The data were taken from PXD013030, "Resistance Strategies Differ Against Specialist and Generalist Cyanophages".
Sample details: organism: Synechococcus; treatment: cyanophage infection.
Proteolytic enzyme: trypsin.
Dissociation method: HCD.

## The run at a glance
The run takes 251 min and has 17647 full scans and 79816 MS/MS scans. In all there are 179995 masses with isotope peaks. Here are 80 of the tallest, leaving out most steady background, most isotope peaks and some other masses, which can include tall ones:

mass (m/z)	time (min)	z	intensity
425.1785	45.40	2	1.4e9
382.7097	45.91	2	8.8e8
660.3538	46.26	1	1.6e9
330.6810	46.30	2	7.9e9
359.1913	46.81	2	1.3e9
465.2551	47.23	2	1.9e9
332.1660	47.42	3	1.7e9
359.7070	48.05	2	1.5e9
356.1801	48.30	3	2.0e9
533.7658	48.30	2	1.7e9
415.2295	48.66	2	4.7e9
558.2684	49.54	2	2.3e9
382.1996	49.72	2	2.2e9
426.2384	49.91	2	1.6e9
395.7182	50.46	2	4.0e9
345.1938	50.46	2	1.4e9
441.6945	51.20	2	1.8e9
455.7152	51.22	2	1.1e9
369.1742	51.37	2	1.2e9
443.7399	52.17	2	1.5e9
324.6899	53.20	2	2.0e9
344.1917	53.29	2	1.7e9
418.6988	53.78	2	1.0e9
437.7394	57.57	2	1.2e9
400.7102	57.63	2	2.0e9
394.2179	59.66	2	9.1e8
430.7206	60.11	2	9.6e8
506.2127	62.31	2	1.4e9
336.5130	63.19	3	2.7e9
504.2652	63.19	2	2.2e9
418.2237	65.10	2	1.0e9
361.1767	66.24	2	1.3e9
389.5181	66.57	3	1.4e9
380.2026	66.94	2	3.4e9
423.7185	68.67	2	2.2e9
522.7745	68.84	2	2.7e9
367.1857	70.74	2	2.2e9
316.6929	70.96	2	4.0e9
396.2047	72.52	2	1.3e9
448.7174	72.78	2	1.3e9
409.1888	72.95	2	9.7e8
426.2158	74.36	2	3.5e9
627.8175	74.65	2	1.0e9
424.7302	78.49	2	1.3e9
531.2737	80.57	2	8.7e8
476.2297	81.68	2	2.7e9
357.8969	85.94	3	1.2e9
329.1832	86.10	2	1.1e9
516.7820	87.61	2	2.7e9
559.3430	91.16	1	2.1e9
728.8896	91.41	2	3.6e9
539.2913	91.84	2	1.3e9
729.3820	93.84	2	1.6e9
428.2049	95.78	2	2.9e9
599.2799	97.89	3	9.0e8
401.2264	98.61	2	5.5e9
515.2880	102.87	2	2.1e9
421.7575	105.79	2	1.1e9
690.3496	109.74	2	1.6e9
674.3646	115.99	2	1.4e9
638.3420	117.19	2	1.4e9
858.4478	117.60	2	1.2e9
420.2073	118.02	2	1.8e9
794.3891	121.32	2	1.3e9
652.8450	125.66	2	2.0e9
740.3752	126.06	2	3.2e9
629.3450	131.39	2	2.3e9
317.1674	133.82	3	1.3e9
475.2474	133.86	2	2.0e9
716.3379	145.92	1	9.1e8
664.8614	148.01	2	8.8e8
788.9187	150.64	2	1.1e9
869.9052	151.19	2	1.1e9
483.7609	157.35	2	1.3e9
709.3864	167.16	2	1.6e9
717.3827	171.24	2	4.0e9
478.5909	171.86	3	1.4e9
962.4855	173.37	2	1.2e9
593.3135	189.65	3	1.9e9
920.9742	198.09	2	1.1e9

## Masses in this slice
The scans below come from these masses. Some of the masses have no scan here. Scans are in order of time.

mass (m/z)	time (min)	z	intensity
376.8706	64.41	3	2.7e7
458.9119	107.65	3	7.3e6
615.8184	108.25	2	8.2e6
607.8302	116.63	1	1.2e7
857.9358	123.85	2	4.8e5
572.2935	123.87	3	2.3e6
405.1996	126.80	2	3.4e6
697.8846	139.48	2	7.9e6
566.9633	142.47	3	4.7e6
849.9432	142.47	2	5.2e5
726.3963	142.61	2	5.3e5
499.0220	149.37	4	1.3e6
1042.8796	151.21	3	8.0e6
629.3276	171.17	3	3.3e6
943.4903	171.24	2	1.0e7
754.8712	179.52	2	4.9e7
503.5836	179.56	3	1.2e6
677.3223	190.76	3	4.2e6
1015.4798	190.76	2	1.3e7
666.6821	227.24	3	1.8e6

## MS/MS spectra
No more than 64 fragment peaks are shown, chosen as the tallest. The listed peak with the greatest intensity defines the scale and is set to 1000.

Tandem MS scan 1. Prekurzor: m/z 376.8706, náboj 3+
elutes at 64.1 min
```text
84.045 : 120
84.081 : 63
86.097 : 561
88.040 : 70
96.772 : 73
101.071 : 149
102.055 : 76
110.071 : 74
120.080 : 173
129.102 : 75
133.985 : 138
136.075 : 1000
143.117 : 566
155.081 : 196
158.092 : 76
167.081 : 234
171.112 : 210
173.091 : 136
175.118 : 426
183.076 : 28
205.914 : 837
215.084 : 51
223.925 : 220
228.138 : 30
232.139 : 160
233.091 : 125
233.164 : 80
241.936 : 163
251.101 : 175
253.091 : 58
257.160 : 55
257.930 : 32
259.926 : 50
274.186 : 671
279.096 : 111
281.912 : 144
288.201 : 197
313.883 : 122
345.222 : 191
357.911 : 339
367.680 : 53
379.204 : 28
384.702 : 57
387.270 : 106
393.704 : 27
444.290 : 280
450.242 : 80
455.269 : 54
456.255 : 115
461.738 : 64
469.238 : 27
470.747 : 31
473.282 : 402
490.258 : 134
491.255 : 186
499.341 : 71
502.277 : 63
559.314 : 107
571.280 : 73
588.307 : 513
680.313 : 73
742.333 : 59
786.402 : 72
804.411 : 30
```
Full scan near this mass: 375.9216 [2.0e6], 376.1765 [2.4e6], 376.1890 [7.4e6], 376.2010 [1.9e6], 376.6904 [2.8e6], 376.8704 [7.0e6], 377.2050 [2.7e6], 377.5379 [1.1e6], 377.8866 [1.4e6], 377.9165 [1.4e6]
Labelled peaks: -
Possible sequences: no peptide assigned

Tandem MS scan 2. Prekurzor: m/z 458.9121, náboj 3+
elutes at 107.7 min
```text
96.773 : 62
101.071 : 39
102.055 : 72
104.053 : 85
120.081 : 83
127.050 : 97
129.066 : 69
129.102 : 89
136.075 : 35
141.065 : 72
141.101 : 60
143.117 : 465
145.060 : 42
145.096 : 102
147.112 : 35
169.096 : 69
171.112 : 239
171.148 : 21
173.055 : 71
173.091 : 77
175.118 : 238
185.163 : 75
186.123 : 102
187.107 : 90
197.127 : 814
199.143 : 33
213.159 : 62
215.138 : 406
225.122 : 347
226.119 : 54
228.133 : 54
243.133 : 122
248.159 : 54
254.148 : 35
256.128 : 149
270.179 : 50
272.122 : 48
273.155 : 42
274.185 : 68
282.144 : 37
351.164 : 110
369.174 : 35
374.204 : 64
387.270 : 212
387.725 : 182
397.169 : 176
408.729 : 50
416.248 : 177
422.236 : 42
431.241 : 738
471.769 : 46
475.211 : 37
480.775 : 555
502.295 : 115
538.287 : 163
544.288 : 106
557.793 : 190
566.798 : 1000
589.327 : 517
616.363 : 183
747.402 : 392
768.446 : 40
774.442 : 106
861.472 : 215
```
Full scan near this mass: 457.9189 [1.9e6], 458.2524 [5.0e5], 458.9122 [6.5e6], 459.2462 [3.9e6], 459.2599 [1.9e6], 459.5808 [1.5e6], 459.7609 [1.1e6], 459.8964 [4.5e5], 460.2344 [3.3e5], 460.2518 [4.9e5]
Labelled peaks: 102.055 a1 | 143.117 internal-LG-CO | 145.060 internal-GD-CO | 169.096 internal-VS-H2O | 171.112 internal-LG | 173.055 internal-GD | 175.118 y1 | 185.163 internal-LV-CO | 187.107 internal-VS | 213.159 internal-LV | 215.138 a2 | 225.122 b2-H2O | 243.133 b2 | 272.122 internal-GDV | 273.155 internal-SK[Carbamidomethyl] | 274.185 y2 | 282.144 b3-H2O | 387.270 y3 | 387.725 y6(2+) | 397.169 b4-H2O | 422.236 y7-H2O(2+) | 431.241 y7(2+) | 471.769 y8-H2O(2+) | 475.211 internal-SK[Carbamidomethyl]SD | 480.775 y8(2+) | 502.295 y4 | 538.287 y9(2+) | 557.793 y10-H2O(2+) | 566.798 y10(2+) | 589.327 y5 | 774.442 y6 | 861.472 y7
Possible sequences:
#1 ELGDVSK[Carbamidomethyl]SDLVR	90%

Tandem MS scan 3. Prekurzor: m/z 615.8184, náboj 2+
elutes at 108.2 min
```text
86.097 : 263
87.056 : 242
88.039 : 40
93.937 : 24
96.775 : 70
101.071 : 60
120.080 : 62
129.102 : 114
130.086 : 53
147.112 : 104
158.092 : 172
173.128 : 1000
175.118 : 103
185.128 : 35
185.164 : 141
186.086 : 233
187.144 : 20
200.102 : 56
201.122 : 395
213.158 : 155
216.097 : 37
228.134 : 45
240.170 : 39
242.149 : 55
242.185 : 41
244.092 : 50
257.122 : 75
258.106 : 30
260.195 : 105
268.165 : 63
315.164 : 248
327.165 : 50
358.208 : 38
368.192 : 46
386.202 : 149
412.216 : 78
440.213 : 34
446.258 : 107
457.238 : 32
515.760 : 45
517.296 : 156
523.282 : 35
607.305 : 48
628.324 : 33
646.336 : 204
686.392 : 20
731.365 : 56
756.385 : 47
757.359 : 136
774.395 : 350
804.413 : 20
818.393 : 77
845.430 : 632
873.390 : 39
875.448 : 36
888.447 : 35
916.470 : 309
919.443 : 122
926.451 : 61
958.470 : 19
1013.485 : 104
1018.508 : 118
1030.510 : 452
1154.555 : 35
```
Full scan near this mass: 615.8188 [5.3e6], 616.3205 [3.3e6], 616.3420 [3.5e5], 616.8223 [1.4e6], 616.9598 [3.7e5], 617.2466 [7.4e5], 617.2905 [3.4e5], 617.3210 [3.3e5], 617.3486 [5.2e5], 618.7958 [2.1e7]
Labelled peaks: 86.097 imm(L/I) | 87.056 imm(N) | 101.071 imm(Q) | 129.102 y1-H2O | 130.086 y1-NH3 | 147.112 y1 | 158.092 internal-NA-CO | 173.128 a2 | 186.086 internal-NA | 200.102 internal-AQ | 201.122 b2 | 228.134 internal-LN | 242.185 y2-H2O | 257.122 internal-NAA | 258.106 internal-QE | 260.195 y2 | 315.164 b3 | 358.208 a4 | 368.192 b4-H2O | 386.202 b4 | 440.213 b5-NH3 | 446.258 y4 | 457.238 b5 | 515.760 y10(2+) | 517.296 y5 | 607.305 prec-NH3(2+) | 628.324 y6-H2O | 646.336 y6 | 756.385 y7-H2O | 774.395 y7 | 845.430 y8 | 916.470 y9 | 1013.485 y10-NH3 | 1030.510 y10
Possible sequences:
#1 SLNAAQEAGELK	99%

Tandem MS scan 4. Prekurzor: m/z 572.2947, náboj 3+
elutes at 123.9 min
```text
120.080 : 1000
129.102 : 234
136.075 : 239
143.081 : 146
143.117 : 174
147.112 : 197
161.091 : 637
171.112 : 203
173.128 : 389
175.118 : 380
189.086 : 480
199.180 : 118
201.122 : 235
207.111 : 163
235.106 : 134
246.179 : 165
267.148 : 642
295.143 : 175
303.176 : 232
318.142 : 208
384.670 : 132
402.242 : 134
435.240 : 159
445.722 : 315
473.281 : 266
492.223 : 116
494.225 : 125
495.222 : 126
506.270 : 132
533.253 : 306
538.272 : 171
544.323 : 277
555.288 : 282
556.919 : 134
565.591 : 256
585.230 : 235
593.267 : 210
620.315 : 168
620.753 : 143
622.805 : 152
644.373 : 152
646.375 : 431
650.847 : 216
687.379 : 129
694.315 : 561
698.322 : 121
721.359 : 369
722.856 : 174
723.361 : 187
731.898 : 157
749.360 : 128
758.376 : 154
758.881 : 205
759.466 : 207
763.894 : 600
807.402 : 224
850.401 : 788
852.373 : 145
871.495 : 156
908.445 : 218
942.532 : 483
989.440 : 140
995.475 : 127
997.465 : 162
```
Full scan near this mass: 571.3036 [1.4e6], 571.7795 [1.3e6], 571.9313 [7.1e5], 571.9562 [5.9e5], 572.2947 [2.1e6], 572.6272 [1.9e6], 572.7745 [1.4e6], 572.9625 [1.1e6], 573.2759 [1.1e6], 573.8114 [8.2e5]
Labelled peaks: 129.102 y1-H2O | 147.112 y1 | 161.091 a2 | 173.128 y3(2+) | 189.086 b2 | 246.179 y2 | 646.375 y6 | 650.847 y12(2+) | 731.898 y14-CH4SO(2+) | 763.894 y14(2+)
Possible sequences:
#1 TSPEHASVM[Oxidation]ITEAVVK	99%
Likely also present: FFETNAPYR (2+), giving 175.118 y1 | 295.143 b2 | 506.270 y4 | 620.315 y5 | 721.359 y6 | 850.401 y7 | 997.465 y8

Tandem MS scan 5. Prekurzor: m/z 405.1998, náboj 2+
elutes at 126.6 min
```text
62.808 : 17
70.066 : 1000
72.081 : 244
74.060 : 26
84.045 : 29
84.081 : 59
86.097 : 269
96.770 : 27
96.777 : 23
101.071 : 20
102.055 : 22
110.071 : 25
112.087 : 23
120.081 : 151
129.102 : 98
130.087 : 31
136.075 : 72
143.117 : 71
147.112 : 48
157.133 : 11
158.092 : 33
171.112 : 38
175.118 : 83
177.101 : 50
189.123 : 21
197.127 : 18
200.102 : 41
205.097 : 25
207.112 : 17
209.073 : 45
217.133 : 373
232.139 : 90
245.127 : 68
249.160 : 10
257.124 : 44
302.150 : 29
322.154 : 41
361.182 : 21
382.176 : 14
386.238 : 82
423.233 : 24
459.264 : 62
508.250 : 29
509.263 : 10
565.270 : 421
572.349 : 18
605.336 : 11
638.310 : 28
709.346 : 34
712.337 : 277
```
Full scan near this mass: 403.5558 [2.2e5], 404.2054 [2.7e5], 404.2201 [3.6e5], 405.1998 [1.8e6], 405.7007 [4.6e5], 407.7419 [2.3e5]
Labelled peaks: 70.066 imm(P) | 84.045 imm(E-H2O) | 102.055 imm(E) | 112.087 imm(R-NH3) | 120.081 imm(F) | 158.092 y1-NH3 | 175.118 y1 | 177.101 internal-FG-CO | 205.097 internal-FG | 217.133 a2 | 232.139 y2 | 245.127 b2 | 302.150 b3 | 361.182 y3 | 508.250 y4 | 565.270 y5 | 712.337 y6
Possible sequences:
#1 PFGFEGR	99%

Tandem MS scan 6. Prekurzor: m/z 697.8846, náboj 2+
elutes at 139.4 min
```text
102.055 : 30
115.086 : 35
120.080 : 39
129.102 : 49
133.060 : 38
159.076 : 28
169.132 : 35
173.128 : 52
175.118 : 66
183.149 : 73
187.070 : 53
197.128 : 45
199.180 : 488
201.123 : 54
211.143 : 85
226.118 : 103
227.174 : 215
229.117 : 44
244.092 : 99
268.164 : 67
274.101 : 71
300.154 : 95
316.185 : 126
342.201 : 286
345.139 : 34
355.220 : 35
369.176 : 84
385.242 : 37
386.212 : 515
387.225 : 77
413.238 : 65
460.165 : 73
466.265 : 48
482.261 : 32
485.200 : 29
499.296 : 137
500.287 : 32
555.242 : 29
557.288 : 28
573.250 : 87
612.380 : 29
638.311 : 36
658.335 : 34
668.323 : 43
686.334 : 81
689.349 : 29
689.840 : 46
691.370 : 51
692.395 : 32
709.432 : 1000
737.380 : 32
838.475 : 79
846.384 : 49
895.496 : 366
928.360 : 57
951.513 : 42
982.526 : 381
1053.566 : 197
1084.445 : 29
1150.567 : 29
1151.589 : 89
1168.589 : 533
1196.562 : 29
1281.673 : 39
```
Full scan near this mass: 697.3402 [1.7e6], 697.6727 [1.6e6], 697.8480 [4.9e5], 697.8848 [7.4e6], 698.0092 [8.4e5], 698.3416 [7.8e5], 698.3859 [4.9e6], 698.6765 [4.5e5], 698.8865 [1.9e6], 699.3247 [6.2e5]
Labelled peaks: 102.055 imm(E) | 159.076 internal-AS | 175.118 y1 | 183.149 internal-PI-CO | 187.070 internal-DA | 199.180 a2 | 201.123 internal-LD-CO | 211.143 internal-PI | 227.174 b2 | 229.117 internal-LD | 274.101 internal-DAS | 300.154 internal-LDA | 342.201 b3 | 345.139 internal-ASGE | 355.220 y6(2+) | 385.242 a4 | 386.212 y3 | 413.238 b4 | 482.261 b5-H2O | 499.296 y4 | 557.288 b6 | 612.380 y5 | 658.335 a7 | 668.323 b7-H2O | 686.334 b7 | 709.432 y6 | 838.475 y7 | 895.496 y8 | 982.526 y9 | 1053.566 y10 | 1168.589 y11 | 1281.673 y12
Possible sequences:
#1 ILDASGEPILPNR	99%

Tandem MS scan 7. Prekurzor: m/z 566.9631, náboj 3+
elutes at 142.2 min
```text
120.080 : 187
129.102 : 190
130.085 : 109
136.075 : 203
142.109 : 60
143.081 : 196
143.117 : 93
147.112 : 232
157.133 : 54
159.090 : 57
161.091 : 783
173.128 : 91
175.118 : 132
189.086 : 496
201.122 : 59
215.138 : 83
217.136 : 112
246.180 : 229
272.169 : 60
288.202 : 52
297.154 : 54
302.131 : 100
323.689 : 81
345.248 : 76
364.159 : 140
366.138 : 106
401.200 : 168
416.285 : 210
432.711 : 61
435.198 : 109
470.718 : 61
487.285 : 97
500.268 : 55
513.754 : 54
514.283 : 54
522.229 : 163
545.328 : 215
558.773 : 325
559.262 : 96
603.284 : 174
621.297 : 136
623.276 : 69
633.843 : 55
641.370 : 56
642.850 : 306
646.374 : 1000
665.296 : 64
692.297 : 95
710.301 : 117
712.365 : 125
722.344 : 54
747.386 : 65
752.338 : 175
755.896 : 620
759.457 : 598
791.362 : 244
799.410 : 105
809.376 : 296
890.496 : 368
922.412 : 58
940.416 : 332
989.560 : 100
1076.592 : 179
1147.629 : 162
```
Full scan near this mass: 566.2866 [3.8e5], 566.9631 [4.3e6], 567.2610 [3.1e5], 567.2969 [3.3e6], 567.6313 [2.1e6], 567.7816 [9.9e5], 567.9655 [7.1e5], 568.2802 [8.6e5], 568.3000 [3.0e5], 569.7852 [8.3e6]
Compared with scan 4, the neutral mass is about 15.99 Da lighter. Recurring here: that scan's b2, y1, y2, y3(2+) and y6. Shifted by that mass, divided by the ion's charge: scan 4's y12(2+) to 642.850, y14(2+) to 755.896.
Labelled peaks: 129.102 y1-H2O | 130.085 y1-NH3 | 147.112 y1 | 161.091 a2 | 173.128 y3(2+) | 189.086 b2 | 215.138 internal-IT | 246.180 y2 | 302.131 internal-TEA | 323.689 y6(2+) | 345.248 y3 | 364.159 internal-PEH | 401.200 internal-TEAV | 416.285 y4 | 435.198 internal-PEHA | 522.229 internal-PEHAS | 545.328 y5 | 621.297 internal-PEHASV | 623.276 b6 | 633.843 y12-H2O(2+) | 642.850 y12(2+) | 646.374 y6 | 692.297 b7-H2O | 710.301 b7 | 747.386 y14-NH3(2+) | 755.896 y14(2+) | 759.457 y7 | 791.362 b8-H2O | 799.410 y15(2+) | 809.376 b8 | 890.496 y8 | 922.412 b9-H2O | 940.416 b9 | 989.560 y9 | 1076.592 y10 | 1147.629 y11
Possible sequences:
#1 TSPEHASVMITEAVVK	99%

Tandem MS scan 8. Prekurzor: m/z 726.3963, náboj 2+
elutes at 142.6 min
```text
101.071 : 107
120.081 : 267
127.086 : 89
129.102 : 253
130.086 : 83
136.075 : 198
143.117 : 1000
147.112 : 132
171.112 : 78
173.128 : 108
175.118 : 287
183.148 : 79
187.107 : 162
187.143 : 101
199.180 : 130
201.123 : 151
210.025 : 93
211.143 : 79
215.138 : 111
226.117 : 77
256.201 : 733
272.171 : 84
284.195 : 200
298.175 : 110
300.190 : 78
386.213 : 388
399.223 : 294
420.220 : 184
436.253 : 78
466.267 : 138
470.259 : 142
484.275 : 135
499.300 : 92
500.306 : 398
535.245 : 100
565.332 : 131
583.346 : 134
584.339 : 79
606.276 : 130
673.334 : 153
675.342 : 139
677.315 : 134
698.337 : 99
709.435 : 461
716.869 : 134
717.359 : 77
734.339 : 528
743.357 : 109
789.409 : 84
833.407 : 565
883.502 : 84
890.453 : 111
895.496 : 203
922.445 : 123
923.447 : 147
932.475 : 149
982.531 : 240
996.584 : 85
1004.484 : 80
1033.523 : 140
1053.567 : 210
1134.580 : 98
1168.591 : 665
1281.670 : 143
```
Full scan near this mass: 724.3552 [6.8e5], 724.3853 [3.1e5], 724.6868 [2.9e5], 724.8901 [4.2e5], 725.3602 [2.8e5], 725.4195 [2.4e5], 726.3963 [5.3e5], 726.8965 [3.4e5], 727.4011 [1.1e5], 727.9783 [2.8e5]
Relative to scan 6, this peptide measures about 57.02 Da heavier. Recurring here: scan 6's y3, y4, y6, y8, y9, y10, y11 and y12. Moved by the same mass: scan 6's b2 to 284.195, b3 to 399.223, b4 to 470.259, b7 to 743.357.
Labelled peaks: 143.117 a1 | 171.112 b1 | 175.118 y1 | 183.148 internal-PI-CO | 211.143 internal-PI | 256.201 a2 | 284.195 b2 | 386.213 y3 | 399.223 b3 | 470.259 b4 | 499.300 y4 | 709.435 y6 | 743.357 b7 | 895.496 y8 | 982.531 y9 | 1053.567 y10 | 1168.591 y11 | 1281.670 y12
Possible sequences:
#1 [Carbamidomethyl]-ILDASGEPILPNR	85%

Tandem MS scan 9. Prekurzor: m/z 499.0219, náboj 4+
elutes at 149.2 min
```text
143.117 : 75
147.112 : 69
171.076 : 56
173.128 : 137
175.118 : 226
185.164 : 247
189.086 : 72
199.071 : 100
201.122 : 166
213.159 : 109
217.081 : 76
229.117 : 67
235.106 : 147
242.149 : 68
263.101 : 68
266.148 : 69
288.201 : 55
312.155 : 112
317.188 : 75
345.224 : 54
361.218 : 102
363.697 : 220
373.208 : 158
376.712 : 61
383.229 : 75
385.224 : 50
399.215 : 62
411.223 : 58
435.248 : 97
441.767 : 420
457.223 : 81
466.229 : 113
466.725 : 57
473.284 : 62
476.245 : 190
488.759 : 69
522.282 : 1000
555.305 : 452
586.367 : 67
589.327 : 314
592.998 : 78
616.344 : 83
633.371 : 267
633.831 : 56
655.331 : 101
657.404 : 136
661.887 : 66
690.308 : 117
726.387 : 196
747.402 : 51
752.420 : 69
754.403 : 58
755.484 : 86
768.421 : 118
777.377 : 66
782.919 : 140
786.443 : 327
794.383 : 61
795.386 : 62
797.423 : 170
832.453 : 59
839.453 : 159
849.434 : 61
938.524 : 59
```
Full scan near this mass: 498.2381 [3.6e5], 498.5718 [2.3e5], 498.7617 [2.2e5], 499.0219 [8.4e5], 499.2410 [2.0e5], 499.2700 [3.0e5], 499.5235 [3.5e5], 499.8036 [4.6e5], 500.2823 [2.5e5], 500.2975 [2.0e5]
Labelled peaks: 173.128 internal-SL-CO | 175.118 y1 | 185.164 internal-LV-CO | 189.086 a2 | 199.071 b2-H2O | 201.122 internal-SL | 213.159 internal-LV | 217.081 b2 | 229.117 internal-LD | 242.149 internal-VAA | 312.155 b3-H2O | 361.218 y3 | 363.697 y6(2+) | 399.215 y7(2+) | 411.223 b4-H2O | 476.245 y4 | 522.282 y14(3+) | 555.305 y15(3+) | 589.327 y5 | 592.998 y16(3+) | 633.831 y11(2+) | 726.387 y6 | 747.402 y13(2+) | 782.919 y14(2+) | 797.423 y7 | 832.453 y15(2+)
Possible sequences:
#1 ESLVAARPQMIAHLDSVR	99%

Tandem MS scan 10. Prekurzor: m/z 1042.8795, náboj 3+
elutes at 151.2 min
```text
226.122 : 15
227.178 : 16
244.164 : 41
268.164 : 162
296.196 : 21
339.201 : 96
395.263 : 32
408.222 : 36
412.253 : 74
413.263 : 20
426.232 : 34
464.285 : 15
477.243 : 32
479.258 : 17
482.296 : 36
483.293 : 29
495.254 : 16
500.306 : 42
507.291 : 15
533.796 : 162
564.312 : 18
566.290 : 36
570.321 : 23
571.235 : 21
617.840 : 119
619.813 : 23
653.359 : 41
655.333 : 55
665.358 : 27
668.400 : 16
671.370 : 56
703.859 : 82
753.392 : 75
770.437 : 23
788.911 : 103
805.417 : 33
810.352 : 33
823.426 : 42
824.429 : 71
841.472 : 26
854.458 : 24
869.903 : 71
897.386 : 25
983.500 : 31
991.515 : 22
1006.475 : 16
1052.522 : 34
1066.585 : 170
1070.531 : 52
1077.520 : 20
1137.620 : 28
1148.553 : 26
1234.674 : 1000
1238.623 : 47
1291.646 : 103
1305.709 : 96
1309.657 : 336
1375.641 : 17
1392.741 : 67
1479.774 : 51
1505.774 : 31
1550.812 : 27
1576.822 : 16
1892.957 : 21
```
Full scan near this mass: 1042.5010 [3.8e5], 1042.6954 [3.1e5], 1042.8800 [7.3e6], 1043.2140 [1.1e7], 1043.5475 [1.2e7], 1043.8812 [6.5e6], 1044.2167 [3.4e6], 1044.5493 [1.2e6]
Labelled peaks: 244.164 y2 | 268.164 internal-APV | 296.196 b3-H2O | 339.201 internal-AAPV | 395.263 b4-H2O | 412.253 y4 | 426.232 internal-PVAAS | 482.296 b5-H2O | 483.293 y5 | 500.306 b5 | 507.291 internal-PAAPVA | 533.796 y11(2+) | 564.312 internal-PAPQAV | 570.321 y6 | 571.235 internal-PAGEES | 617.840 y13(2+) | 653.359 y14(2+) | 668.400 b7 | 671.370 y7 | 770.437 y8 | 841.472 y9 | 854.458 b9 | 983.500 b10 | 1052.522 b11-H2O | 1066.585 y11 | 1070.531 b11 | 1137.620 y12 | 1234.674 y13 | 1238.623 b13 | 1291.646 b14-H2O | 1305.709 y14 | 1309.657 b14 | 1392.741 y15 | 1479.774 y16 | 1505.774 b16 | 1550.812 y17 | 1576.822 b17 | 1892.957 b21
Possible sequences:
#1 ILSVSPAGEESPAAPVAASSAPAPQAVTSAPAPK	99%

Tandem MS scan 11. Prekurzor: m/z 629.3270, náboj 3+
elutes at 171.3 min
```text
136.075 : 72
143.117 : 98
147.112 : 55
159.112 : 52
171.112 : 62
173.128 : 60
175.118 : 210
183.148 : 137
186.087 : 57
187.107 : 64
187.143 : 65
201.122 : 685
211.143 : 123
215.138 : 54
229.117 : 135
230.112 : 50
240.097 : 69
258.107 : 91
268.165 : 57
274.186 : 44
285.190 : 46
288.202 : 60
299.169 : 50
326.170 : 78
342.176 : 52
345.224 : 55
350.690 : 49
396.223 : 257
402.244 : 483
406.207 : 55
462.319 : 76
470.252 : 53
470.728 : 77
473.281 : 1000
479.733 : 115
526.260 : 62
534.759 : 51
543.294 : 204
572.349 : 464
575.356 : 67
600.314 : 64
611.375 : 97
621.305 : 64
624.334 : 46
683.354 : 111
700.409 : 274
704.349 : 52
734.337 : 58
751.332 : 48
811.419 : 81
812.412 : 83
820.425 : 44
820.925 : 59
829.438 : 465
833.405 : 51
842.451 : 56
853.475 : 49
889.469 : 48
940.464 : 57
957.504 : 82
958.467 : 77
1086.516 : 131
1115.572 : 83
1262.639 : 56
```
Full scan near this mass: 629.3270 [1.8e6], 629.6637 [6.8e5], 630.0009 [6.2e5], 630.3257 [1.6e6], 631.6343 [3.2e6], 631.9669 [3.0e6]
Labelled peaks: 143.117 internal-LG-CO | 171.112 internal-LG | 175.118 y1 | 183.148 internal-IP-CO | 186.087 internal-GQ | 201.122 a2 | 211.143 internal-IP | 229.117 b2 | 230.112 internal-TQ | 240.097 internal-QE-H2O | 258.107 internal-QE | 268.165 internal-PLG | 274.186 y2 | 299.169 internal-LGQ | 326.170 b3 | 345.224 y3 | 396.223 internal-PLGQ | 402.244 y4 | 470.252 y9-H2O(2+) | 473.281 y5 | 543.294 internal-PLGQF | 572.349 y6 | 600.314 internal-PLGQFG | 624.334 b6 | 700.409 y7 | 820.425 y16-H2O(2+) | 820.925 y16-NH3(2+) | 957.504 y9 | 1115.572 y11 | 1262.639 y12
Possible sequences:
#1 DIPLGQFGTQEQVAGAVR	99%

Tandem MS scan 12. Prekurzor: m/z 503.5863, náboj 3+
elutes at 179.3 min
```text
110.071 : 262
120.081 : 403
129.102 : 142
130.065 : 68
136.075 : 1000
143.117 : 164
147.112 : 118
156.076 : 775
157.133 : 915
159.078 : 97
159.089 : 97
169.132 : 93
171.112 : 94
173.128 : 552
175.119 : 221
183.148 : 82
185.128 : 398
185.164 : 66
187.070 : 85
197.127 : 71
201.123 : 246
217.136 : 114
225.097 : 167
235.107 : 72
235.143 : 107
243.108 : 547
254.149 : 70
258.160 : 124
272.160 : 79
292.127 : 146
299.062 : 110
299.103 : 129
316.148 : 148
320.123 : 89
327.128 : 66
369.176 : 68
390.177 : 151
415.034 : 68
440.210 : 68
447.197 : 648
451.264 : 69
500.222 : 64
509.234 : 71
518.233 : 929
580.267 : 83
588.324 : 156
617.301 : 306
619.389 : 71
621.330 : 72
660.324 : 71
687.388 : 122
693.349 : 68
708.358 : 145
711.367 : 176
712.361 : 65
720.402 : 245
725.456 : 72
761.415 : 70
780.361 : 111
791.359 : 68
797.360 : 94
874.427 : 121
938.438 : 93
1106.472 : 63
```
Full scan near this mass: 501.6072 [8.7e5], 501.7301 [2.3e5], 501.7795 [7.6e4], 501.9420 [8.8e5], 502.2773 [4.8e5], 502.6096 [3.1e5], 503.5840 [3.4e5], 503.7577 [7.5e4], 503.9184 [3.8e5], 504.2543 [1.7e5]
Labelled peaks: 110.071 imm(H) | 120.081 imm(F) | 136.075 imm(Y) | 143.117 internal-VA-CO | 156.076 y1 | 157.133 a2 | 171.112 internal-VA | 173.128 internal-LS-CO | 185.128 b2 | 187.070 internal-DA | 201.123 internal-LS | 225.097 y2-H2O | 235.107 internal-FS | 243.108 y2 | 254.149 b3-H2O | 272.160 b3 | 292.127 internal-GFS | 316.148 internal-SID | 390.177 y3 | 447.197 y4 | 500.222 y5-H2O | 518.233 y5 | 617.301 y6 | 711.367 b8-H2O | 780.361 y7 | 874.427 b9-H2O | 938.438 y9
Possible sequences:
#1 ALSIDAGTYVAGFSH	99%

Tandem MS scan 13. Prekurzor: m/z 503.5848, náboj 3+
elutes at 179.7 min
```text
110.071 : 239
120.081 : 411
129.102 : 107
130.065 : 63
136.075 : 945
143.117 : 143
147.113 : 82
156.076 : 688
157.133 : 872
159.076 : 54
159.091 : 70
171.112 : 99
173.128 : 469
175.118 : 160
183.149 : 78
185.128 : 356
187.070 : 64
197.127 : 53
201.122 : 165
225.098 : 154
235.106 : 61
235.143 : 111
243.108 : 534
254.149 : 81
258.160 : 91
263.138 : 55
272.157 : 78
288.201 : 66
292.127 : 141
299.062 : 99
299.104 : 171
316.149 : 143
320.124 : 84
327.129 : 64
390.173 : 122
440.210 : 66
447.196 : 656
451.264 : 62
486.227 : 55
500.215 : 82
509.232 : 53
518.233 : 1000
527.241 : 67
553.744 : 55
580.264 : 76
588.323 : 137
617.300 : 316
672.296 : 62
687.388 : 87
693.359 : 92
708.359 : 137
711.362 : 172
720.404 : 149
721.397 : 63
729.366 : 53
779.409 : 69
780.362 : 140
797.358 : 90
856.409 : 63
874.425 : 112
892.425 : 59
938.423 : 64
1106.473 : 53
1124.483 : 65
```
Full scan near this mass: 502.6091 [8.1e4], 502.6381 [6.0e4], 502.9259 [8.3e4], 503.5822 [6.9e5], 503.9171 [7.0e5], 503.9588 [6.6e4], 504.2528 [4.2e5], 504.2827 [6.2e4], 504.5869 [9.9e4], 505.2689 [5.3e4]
Same precursor as scan 12 and at about the same time. The peaks in common include scan 12's y1, y2, y3, y4, y5, y6, y7 and y9.
Labelled peaks: 110.071 imm(H) | 120.081 imm(F) | 136.075 imm(Y) | 143.117 internal-VA-CO | 156.076 y1 | 157.133 a2 | 159.076 internal-GT | 171.112 internal-VA | 173.128 internal-LS-CO | 185.128 b2 | 187.070 internal-DA | 201.122 internal-LS | 225.098 y2-H2O | 235.106 internal-FS | 235.143 internal-YV-CO | 243.108 y2 | 254.149 b3-H2O | 263.138 internal-YV | 272.157 b3 | 292.127 internal-GFS | 316.149 internal-SID | 390.173 y3 | 447.196 y4 | 500.215 y5-H2O | 518.233 y5 | 553.744 y11-H2O(2+) | 617.300 y6 | 711.362 b8-H2O | 729.366 b8 | 780.362 y7 | 874.425 b9-H2O | 892.425 b9 | 938.423 y9 | 1106.473 y11-H2O | 1124.483 y11
Possible sequences:
#1 ALSIDAGTYVAGFSH	99%

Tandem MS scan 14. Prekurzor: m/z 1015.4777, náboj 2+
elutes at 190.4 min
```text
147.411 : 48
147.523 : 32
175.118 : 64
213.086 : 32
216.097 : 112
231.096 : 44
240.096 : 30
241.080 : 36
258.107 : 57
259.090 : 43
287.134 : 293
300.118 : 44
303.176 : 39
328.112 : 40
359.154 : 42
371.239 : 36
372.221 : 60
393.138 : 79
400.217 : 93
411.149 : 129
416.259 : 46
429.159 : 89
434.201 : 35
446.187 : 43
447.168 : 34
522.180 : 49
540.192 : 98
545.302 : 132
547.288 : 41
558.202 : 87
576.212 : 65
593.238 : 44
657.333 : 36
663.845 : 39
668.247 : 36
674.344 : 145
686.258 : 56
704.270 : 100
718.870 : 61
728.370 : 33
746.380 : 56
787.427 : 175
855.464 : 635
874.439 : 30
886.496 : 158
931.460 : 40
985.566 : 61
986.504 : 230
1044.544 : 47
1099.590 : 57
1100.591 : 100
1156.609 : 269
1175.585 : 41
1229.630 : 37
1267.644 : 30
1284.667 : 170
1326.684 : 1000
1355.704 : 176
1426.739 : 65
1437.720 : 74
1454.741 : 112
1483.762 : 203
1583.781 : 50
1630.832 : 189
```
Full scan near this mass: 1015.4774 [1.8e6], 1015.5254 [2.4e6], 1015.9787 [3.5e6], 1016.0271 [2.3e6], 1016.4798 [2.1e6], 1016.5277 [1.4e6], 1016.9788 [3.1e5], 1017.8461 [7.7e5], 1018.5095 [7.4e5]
Labelled peaks: 175.118 y1 | 231.096 a2 | 240.096 internal-EQ-H2O | 241.080 b2-H2O | 258.107 internal-EQ | 259.090 b2 | 303.176 y2 | 328.112 b3-H2O | 359.154 internal-TEQ | 416.259 y3 | 429.159 b4-H2O | 446.187 internal-STEQ | 447.168 b4 | 545.302 y4 | 558.202 b5-H2O | 576.212 b5 | 663.845 y11(2+) | 674.344 y5 | 686.258 b6-H2O | 704.270 b6 | 718.870 y12-H2O(2+) | 787.427 y6 | 886.496 y7 | 985.566 y8 | 1100.591 y9 | 1229.630 y10 | 1326.684 y11 | 1437.720 y12-NH3 | 1454.741 y12 | 1583.781 y13
Possible sequences:
#1 EESTEQPEDVVIEELQR	99%
Likely also present: SQAIFGAAQGLMPGGVSSPVR (2+), giving 216.097 b2 | 287.134 b3 | 371.239 y3 | 400.217 b4 | 547.288 b5 | 746.380 b8 | 855.464 y9 | 874.439 b9 | 931.460 b10 | 986.504 y10 | 1044.544 b11 | 1099.590 y11 | 1156.609 y12 | 1175.585 b12 | 1284.667 y13 | 1355.704 y14 | 1426.739 y15 | 1483.762 y16 | 1630.832 y17

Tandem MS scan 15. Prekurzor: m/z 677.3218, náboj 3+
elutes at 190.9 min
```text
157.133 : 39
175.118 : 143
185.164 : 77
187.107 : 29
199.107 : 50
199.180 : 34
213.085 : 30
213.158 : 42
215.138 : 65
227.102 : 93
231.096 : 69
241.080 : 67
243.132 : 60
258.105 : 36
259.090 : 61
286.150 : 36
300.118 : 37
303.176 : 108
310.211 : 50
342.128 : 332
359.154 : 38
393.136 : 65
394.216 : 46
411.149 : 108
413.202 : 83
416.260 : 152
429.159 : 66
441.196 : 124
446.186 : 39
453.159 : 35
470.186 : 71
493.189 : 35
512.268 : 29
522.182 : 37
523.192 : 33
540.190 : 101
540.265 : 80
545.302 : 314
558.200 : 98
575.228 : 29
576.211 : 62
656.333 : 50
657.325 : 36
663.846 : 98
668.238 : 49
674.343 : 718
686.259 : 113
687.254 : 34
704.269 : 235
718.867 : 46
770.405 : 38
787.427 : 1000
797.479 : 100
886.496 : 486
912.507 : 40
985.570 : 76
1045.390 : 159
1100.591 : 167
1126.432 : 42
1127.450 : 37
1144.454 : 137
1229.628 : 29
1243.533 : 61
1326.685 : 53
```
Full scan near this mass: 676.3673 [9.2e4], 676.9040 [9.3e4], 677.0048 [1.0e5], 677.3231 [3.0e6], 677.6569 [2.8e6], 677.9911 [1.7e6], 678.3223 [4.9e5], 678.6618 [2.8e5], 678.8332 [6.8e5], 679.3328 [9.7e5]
The same neutral mass as scan 14, at another charge. The peaks in common include that scan's y5, y6, y7, y8, y9, y10, y11 and y11(2+).
Labelled peaks: 175.118 y1 | 185.164 internal-VI-CO | 199.107 internal-PE-CO | 213.158 internal-VI | 215.138 internal-IE-CO | 227.102 internal-PE | 231.096 a2 | 241.080 b2-H2O | 243.132 internal-IE | 258.105 internal-EQ | 259.090 b2 | 286.150 y2-NH3 | 303.176 y2 | 342.128 internal-PED | 359.154 internal-TEQ | 394.216 y6(2+) | 416.260 y3 | 429.159 b4-H2O | 441.196 internal-PEDV | 446.186 internal-STEQ | 470.186 internal-QPED | 540.265 internal-PEDVV | 545.302 y4 | 558.200 b5-H2O | 576.211 b5 | 656.333 y5-H2O | 663.846 y11(2+) | 674.343 y5 | 686.259 b6-H2O | 704.269 b6 | 718.867 y12-H2O(2+) | 770.405 y6-NH3 | 787.427 y6 | 886.496 y7 | 985.570 y8 | 1045.390 b9 | 1100.591 y9 | 1144.454 b10 | 1229.628 y10 | 1243.533 b11 | 1326.685 y11
Possible sequences:
#1 EESTEQPEDVVIEELQR	99%

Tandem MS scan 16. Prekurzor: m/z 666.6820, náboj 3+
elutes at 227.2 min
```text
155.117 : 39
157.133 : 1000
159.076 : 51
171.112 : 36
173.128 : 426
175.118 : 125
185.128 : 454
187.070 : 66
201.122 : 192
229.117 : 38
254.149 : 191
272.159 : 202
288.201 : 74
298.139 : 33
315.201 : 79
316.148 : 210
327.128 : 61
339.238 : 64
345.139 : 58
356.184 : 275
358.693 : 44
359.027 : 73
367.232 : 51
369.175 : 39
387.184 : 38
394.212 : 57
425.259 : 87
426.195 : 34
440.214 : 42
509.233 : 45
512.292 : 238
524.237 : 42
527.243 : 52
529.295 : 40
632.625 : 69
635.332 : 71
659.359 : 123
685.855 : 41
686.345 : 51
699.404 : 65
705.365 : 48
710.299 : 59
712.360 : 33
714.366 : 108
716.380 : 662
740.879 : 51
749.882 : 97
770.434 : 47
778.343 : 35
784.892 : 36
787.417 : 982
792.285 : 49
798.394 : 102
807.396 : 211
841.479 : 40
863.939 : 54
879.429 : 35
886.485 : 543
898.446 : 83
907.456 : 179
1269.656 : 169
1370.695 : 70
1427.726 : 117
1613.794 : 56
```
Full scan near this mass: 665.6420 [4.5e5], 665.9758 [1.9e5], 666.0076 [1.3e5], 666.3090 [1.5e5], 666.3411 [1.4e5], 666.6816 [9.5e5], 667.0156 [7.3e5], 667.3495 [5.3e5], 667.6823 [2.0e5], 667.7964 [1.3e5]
Labelled peaks: -
Possible sequences: not identified

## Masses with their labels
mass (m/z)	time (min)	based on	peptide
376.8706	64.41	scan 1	unknown
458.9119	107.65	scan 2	ELGDVSK[Carbamidomethyl]SDLVR
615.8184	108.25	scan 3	SLNAAQEAGELK
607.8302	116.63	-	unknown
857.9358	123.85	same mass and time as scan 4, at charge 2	TSPEHASVM[Oxidation]ITEAVVK
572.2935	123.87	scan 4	TSPEHASVM[Oxidation]ITEAVVK
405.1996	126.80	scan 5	PFGFEGR
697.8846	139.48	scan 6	ILDASGEPILPNR
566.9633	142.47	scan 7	TSPEHASVMITEAVVK
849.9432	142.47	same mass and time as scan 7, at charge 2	TSPEHASVMITEAVVK
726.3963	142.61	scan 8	[Carbamidomethyl]-ILDASGEPILPNR
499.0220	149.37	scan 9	ESLVAARPQMIAHLDSVR
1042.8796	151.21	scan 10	ILSVSPAGEESPAAPVAASSAPAPQAVTSAPAPK
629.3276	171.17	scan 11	DIPLGQFGTQEQVAGAVR
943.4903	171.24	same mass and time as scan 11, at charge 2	DIPLGQFGTQEQVAGAVR
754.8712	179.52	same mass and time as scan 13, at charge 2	ALSIDAGTYVAGFSH
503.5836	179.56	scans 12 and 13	ALSIDAGTYVAGFSH
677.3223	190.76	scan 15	EESTEQPEDVVIEELQR
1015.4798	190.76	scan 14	EESTEQPEDVVIEELQR
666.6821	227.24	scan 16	unknown